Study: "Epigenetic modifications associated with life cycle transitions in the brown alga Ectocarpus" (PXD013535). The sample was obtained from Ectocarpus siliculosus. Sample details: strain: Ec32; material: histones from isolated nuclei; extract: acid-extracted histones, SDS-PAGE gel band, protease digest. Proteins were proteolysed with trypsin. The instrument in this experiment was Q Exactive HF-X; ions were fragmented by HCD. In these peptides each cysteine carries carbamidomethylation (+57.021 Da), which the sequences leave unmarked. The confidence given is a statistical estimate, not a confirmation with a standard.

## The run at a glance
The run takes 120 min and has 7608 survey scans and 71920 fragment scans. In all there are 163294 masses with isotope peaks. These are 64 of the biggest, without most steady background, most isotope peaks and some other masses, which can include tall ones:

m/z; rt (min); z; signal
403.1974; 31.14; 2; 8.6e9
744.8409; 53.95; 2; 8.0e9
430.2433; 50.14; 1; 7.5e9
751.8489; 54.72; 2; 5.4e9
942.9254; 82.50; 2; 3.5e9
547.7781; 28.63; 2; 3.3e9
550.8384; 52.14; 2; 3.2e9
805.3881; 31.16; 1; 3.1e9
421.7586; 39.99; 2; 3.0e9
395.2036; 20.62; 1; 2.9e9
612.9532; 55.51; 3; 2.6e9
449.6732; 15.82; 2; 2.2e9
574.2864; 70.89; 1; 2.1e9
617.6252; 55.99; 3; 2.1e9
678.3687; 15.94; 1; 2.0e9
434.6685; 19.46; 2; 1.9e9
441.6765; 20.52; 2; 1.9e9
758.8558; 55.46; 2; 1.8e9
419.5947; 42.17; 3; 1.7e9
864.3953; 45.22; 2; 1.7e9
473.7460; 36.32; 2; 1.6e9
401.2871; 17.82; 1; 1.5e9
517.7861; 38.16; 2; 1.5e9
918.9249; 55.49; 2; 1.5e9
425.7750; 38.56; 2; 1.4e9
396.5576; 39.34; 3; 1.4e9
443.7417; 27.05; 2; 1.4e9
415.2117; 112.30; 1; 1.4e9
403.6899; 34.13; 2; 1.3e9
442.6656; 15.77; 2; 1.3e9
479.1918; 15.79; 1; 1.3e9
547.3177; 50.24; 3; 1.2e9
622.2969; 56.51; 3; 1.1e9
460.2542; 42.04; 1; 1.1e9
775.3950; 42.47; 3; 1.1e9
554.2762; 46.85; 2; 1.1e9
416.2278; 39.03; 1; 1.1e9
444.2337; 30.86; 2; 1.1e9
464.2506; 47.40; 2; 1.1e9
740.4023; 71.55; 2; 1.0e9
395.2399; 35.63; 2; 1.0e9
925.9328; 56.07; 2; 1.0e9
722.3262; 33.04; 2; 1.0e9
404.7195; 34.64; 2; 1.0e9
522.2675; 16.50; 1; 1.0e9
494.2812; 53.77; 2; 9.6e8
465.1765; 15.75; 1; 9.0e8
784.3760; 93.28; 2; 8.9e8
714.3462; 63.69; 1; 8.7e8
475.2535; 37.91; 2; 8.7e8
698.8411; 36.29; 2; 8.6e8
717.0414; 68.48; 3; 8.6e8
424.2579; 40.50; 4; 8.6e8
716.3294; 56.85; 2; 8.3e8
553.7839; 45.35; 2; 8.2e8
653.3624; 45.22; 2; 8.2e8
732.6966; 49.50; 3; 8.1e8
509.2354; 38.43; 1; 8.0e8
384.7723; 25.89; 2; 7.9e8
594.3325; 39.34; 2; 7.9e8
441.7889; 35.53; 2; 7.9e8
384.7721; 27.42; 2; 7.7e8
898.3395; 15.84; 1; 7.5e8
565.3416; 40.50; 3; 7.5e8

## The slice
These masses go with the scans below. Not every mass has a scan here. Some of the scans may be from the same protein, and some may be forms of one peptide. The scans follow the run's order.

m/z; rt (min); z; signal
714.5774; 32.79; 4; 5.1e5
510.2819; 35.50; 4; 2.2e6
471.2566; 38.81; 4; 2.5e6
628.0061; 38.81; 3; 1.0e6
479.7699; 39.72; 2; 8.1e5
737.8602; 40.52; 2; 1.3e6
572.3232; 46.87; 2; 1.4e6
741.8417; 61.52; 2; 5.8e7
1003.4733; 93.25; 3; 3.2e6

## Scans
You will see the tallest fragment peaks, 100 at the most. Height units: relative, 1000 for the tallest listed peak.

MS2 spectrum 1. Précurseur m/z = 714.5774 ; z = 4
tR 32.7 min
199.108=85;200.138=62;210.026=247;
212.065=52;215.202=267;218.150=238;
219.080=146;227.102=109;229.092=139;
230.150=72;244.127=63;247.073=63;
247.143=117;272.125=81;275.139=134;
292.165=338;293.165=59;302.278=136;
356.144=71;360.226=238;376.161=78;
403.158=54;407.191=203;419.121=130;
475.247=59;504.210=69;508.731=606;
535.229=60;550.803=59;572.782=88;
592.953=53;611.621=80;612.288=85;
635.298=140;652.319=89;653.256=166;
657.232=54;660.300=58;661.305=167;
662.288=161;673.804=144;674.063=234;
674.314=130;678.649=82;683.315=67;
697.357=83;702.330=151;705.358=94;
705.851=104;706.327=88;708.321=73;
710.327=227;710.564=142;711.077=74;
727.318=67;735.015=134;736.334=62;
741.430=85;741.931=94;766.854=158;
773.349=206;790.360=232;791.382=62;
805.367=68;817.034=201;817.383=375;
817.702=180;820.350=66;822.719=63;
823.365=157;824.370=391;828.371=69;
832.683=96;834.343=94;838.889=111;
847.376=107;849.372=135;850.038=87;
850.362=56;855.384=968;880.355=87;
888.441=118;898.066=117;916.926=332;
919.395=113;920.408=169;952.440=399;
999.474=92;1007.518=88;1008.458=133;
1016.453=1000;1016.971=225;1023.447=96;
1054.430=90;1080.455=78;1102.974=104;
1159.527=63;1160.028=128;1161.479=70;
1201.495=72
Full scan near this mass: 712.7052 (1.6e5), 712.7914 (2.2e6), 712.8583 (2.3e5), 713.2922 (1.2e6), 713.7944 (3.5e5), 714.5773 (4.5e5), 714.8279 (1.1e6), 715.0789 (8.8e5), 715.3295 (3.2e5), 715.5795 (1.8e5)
Match: YKDMDGLEAGKDETGTKPEEGEDAAAK (0.99)
Protein: MPN domain-containing protein (Esi_0209_0014, D7FQV6)
Peak assignments:
ion	m/z
y2	218.150
y4	360.226
y5	475.247
y7	661.305
y8	790.360
y9	919.395
y10	1016.453
y10^2+	508.731
y11^2+	572.782
y14^2+	702.330
y15^2+	766.854
y16^2+	824.370
y18^2+	916.926
y18^3+	611.621
y19^2+	952.440
y19^3+	635.298
y20^2+	1016.971
y22^3+	735.015
y23^2+	1159.527
y23^3+	773.349
y24^3+	817.034
y25^3+	855.384
y26^3+	898.066
b2	292.165
b3	407.191
b5	653.256
b7	823.365
b9	1023.447
b10	1080.455
b12^2+	662.288
b17^2+	920.408
b23^3+	832.683
y2-H2O	200.138
y20-NH3^2+	1008.458
b2-NH3	275.139
b7-H2O	805.367
b16-H2O^2+	847.376
precursor-NH3^4+	710.327
int. PE-CO	199.108
int. DM-CO	219.080
int. PE	227.102
int. TK	230.150
int. KD	244.127
int. DM	247.073
int. PEE	356.144
int. DMDG	419.121
int. PEEGED	657.232
y23^2+ isotope	1160.028

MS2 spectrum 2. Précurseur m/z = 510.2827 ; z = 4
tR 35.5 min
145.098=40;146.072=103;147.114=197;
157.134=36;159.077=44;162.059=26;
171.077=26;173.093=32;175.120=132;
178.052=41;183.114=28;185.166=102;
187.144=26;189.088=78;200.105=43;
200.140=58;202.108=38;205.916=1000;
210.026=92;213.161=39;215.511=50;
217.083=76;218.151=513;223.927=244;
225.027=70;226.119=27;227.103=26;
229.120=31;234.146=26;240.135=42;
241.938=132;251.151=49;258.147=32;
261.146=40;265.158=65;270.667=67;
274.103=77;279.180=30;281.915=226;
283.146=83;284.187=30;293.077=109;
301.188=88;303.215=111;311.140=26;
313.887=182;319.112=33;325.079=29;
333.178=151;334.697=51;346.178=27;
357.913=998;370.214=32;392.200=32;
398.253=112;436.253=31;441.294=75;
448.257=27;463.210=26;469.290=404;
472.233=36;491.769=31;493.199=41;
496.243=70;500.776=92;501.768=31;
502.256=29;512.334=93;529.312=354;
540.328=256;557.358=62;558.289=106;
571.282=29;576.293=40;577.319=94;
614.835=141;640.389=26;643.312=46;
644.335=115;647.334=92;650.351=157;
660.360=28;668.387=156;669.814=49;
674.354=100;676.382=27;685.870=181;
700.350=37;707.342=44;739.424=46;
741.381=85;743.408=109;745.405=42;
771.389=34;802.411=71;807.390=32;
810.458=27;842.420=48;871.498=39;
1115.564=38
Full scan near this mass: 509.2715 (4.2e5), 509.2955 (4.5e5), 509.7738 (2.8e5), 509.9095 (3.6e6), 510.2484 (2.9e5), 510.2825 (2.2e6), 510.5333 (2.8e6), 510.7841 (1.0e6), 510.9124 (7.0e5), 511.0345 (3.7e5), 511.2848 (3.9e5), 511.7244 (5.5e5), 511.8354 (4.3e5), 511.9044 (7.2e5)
Match: RLGAAAQAALDEKVDPEKR (0.99)
Protein: Uncharacterized protein (Esi_0232_0045, D7FSF0)
Peak assignments:
ion	m/z
y1	175.120
y2	303.215
y4	529.312
y4^2+	265.158
y5	644.335
y6	743.408
y7	871.498
y7^2+	436.253
y8^2+	500.776
y9	1115.564
y9^2+	558.289
y10^2+	614.835
y11^2+	650.351
y12^2+	685.870
b4	398.253
b5	469.290
b6	540.328
b6^2+	270.667
b7	668.387
b7^2+	334.697
b8	739.424
b8^2+	370.214
b9	810.458
y8-H2O^2+	491.769
y13-NH3^2+	741.381
a5	441.294
a6	512.334
a7	640.389
int. GAA	200.105

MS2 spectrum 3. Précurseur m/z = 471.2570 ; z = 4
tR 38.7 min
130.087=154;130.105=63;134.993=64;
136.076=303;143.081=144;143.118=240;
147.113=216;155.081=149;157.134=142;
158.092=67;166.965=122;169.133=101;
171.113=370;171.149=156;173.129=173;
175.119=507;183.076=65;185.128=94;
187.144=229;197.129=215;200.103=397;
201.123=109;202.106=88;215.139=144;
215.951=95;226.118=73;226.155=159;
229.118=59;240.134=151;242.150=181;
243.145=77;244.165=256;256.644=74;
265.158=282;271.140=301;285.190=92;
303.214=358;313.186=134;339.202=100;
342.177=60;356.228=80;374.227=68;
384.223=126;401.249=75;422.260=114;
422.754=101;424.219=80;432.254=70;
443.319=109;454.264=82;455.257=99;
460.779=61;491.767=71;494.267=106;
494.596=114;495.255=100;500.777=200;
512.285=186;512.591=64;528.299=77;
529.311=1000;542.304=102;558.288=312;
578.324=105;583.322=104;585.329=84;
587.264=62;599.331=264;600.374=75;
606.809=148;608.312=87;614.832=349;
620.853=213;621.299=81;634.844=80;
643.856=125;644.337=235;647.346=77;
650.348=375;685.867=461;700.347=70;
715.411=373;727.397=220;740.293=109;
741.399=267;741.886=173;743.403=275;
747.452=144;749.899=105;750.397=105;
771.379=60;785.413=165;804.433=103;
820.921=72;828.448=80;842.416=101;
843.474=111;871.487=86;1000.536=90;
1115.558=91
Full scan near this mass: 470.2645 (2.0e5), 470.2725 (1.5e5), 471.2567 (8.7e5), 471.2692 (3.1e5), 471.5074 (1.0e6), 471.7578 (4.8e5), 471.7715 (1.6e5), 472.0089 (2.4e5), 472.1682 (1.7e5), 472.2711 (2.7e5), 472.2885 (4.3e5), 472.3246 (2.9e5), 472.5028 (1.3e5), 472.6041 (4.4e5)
Relative to scan 2, the neutral mass is about 156.10 Da lighter. Recurring here: scan 2's y6, y7, y8^2+, y9, y9^2+, y10^2+, y11^2+ and y12^2+. Shifted by that mass: scan 2's b4 to 242.150 (b3 here), b5 to 313.186 (b4 here), b6 to 384.223 (b5 here), b7 to 512.285 (b6 here), b8 to 583.322 (b7 here).
Match: LGAAAQAALDEKVDPEKR (0.99)
Protein: Uncharacterized protein (Esi_0232_0045, D7FSF0)
Peak assignments:
ion	m/z
y1	175.119
y2	303.214
y3	432.254
y4	529.311
y4^2+	265.158
y5	644.337
y6	743.403
y7	871.487
y8	1000.536
y8^2+	500.777
y9	1115.558
y9^2+	558.288
y10^2+	614.832
y11^2+	650.348
y12^2+	685.867
y13^2+	749.899
y14^2+	785.413
y15^2+	820.921
b2	171.113
b3	242.150
b4	313.186
b5	384.223
b6	512.285
b7	583.322
y1-NH3	158.092
y4-NH3^2+	256.644
y8-H2O^2+	491.767
b6-H2O	494.267
b6-NH3	495.255
a2	143.118
a4	285.190
a5	356.228
int. AA	143.081
int. AL-CO	157.134
int. AL	185.128
int. AQ	200.103
int. LD-CO	201.123
int. LD	229.118
int. AAQ	271.140
int. AAAQ	342.177
y13^2+ isotope	750.397

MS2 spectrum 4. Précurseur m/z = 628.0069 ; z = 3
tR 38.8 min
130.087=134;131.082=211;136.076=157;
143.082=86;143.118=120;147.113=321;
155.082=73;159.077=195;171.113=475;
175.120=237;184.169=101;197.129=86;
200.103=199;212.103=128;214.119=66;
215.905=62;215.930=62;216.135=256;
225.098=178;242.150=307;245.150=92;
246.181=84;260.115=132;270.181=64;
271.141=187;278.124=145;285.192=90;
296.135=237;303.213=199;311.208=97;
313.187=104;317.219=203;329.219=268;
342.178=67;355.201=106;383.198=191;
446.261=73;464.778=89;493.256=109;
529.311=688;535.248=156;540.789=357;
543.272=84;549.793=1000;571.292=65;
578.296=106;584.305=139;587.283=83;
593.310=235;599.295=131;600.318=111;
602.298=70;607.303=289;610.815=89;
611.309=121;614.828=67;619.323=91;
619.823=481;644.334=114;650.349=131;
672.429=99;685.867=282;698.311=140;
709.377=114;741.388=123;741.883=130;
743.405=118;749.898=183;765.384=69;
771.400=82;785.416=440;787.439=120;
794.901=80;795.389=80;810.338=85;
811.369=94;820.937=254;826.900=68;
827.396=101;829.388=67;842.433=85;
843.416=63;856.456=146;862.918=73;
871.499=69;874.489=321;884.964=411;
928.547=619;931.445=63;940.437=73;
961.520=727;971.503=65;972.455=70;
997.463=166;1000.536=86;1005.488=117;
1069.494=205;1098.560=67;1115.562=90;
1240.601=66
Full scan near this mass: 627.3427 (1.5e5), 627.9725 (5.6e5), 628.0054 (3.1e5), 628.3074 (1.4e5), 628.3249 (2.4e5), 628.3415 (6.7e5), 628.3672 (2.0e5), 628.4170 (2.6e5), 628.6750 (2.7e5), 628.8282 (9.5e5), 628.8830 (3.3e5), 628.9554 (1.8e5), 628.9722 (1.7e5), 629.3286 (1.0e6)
Same neutral mass as scan 3, at another charge and at about the same time. Shared peaks include scan 3's y8, y9, y10^2+, y11^2+, y12^2+, y13^2+, y14^2+ and y15^2+.
Match: LGAAAQAALDEKVDPEKR (0.99)
Protein: Uncharacterized protein (Esi_0232_0045, D7FSF0)
Peak assignments:
ion	m/z
y1	175.120
y2	303.213
y4	529.311
y5	644.334
y6	743.405
y7	871.499
y8	1000.536
y9	1115.562
y10^2+	614.828
y11^2+	650.349
y12^2+	685.867
y13^2+	749.898
y14^2+	785.416
y15^2+	820.937
y16^2+	856.456
y17^2+	884.964
b2	171.113
b3	242.150
b4	313.187
y13-NH3^2+	741.388
a2	143.118
a4	285.192
int. GAA	200.103
int. AAA	214.119
int. AAQ	271.141
int. AAAQ	342.178
Another precursor seems to contribute: ASHSSDILEGIK (2+, m/z 628.83): y1 147.113, b2 159.077, b3 296.135, y3 317.219, y4 446.261, y6 672.429, b7 698.311, y8 874.489, b9 940.437, y9 961.520, b10 997.463

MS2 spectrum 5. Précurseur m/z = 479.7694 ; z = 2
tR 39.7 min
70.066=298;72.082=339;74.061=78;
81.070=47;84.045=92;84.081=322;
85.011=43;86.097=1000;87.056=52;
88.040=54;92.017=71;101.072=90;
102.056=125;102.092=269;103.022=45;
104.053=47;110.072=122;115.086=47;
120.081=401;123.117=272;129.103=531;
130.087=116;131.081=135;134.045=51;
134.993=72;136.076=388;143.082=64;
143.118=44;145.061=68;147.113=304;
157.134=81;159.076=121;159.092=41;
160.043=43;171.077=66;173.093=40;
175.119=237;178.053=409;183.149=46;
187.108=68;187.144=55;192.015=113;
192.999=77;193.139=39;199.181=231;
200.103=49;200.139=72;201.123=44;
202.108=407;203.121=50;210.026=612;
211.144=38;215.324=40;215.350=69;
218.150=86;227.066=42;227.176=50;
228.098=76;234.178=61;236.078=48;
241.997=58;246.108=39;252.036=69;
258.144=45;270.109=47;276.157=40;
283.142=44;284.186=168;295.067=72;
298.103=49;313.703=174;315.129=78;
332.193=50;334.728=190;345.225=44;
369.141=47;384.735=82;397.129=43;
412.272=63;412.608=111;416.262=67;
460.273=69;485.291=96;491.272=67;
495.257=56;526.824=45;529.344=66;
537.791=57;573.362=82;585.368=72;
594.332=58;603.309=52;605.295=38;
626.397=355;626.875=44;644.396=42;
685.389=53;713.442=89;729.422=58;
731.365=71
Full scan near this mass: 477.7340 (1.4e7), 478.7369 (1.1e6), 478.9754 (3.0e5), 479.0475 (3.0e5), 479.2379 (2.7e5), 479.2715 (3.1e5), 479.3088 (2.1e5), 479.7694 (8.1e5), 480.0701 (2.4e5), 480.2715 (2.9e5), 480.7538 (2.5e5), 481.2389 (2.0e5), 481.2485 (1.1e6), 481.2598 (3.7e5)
Match: SGTSPLAGIR (0.99)
Protein: Uncharacterized protein (Esi_0100_0050, D8LCA8)
Peak assignments:
ion	m/z
y1	175.119
y3	345.225
y4	416.262
y5	529.344
y6	626.397
y6^2+	313.703
b2	145.061
b3	246.108
b3-H2O	228.098
b4-H2O	315.129
immonium P	70.066
immonium T	74.061
immonium L/I	86.097

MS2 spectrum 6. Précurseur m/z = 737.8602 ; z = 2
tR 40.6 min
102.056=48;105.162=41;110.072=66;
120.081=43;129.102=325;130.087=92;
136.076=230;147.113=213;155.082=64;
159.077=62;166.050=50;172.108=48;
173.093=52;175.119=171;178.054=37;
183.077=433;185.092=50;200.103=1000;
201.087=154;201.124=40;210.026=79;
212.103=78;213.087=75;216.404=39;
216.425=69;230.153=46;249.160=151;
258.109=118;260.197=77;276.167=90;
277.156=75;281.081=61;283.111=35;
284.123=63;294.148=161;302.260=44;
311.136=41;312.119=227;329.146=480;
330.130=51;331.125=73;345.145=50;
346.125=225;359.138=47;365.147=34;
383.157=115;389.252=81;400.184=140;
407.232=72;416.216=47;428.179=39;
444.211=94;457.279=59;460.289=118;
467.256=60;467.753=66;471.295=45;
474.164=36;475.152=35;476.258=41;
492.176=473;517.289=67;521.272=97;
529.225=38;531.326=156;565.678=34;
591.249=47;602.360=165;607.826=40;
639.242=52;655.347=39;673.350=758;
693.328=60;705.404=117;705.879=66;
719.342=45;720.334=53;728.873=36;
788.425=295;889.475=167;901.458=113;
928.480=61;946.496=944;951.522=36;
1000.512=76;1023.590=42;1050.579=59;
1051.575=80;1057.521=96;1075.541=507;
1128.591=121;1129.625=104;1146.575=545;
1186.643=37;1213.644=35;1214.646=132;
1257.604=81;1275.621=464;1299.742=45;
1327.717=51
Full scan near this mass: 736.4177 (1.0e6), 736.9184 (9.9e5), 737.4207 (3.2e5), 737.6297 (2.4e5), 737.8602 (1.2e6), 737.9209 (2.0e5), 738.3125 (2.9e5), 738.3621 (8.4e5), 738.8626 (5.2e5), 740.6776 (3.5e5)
Match: AQEAEGTDAAAALTR (0.99)
Protein: Uncharacterized protein (Esi_0232_0045, D7FSF0)
Peak assignments:
ion	m/z
y1	175.119
y2	276.167
y3	389.252
y4	460.289
y5	531.326
y6	602.360
y8	788.425
y9	889.475
y10	946.496
y11	1075.541
y12	1146.575
y13	1275.621
b2	200.103
b3	329.146
b4	400.184
b5	529.225
y10-H2O	928.480
y11-H2O	1057.521
y13-H2O	1257.604
b2-NH3	183.077
b3-H2O	311.136
b3-NH3	312.119
b4-NH3	383.157
a2	172.108
int. GT	159.077
int. EA-CO	173.093
int. EA	201.087
int. QE	258.109
int. EAE	330.130
immonium E	102.056

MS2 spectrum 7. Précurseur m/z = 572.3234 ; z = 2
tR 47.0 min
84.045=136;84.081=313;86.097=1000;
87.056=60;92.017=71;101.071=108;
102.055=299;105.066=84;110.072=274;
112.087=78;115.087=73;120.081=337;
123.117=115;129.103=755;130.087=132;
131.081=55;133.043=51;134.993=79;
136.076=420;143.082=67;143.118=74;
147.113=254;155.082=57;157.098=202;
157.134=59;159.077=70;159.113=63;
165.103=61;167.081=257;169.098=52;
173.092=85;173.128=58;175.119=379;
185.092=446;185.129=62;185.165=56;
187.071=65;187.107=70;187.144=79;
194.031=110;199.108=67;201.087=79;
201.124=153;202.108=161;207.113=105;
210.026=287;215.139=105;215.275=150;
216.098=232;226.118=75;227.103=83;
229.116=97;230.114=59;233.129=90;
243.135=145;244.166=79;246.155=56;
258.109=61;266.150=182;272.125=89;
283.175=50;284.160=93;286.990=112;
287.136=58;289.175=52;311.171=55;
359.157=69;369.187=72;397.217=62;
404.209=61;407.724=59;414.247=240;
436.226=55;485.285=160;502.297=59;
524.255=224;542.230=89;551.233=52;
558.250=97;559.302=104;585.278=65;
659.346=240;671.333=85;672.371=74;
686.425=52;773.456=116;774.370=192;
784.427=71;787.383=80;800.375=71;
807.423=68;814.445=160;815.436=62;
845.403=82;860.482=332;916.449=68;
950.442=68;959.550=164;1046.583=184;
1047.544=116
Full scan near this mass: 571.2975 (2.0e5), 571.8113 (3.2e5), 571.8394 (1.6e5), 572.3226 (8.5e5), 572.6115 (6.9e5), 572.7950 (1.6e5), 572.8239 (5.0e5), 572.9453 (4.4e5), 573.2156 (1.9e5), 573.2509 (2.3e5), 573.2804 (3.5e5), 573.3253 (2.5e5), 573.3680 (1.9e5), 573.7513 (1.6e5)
Match: PSVSSLANQIK (0.99)
Protein: MPN domain-containing protein (Esi_0209_0014, D7FQV6)
Peak assignments:
ion	m/z
y1	147.113
y4	502.297
y6	686.425
y7	773.456
y8	860.482
y9	959.550
y10	1046.583
b2	185.092
b3	284.160
y1-H2O	129.103
y1-NH3	130.087
b2-H2O	167.081
b3-H2O	266.150
a2	157.098
immonium Q-NH3	84.045
immonium K-NH3	84.081
immonium L/I	86.097
immonium N	87.056
immonium Q	101.071

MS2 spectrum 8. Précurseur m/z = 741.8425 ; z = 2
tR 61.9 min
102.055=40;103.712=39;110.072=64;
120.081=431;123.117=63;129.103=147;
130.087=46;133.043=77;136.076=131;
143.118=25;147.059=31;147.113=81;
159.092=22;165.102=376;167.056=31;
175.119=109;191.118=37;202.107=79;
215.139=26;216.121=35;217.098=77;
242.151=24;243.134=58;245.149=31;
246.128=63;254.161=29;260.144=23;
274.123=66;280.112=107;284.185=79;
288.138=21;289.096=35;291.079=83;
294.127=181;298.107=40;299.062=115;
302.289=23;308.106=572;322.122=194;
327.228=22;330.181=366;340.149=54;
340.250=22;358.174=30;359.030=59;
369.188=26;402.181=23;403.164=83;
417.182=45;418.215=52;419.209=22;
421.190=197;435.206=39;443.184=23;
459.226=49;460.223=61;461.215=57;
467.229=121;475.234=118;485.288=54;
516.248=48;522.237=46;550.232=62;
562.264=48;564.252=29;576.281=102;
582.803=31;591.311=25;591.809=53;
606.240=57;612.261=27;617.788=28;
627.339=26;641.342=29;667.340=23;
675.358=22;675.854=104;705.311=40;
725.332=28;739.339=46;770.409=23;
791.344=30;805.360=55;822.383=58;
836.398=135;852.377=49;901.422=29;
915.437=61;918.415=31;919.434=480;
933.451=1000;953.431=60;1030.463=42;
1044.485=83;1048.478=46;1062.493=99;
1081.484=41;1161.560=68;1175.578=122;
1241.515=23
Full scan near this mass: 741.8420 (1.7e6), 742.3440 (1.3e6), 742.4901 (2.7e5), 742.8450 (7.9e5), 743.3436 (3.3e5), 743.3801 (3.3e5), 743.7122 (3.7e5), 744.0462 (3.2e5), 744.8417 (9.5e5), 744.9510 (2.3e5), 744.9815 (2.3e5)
Match: unidentified

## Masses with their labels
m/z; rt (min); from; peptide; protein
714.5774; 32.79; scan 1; YKDMDGLEAGKDETGTKPEEGEDAAAK; MPN domain-containing protein (D7FQV6)
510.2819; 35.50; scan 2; RLGAAAQAALDEKVDPEKR; Uncharacterized protein (D7FSF0)
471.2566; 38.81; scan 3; LGAAAQAALDEKVDPEKR; Uncharacterized protein (D7FSF0)
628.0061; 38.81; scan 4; LGAAAQAALDEKVDPEKR; Uncharacterized protein (D7FSF0)
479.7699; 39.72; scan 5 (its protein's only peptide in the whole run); SGTSPLAGIR; Uncharacterized protein (D8LCA8) (rests on one peptide)
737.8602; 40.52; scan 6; AQEAEGTDAAAALTR; Uncharacterized protein (D7FSF0)
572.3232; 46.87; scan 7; PSVSSLANQIK; MPN domain-containing protein (D7FQV6)
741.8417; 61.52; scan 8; unknown; -
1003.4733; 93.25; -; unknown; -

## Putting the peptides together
- Scans 1 and 7: 2 peptides of MPN domain-containing protein (Esi_0209_0014, D7FQV6). These scans cover residues 245-255 and 345-371 of its 388 residues.
- Scans 2, 3, 4 and 6: 3 peptides of Uncharacterized protein (Esi_0232_0045, D7FSF0). These scans cover residues 83-97 and 171-189 of its 345 residues.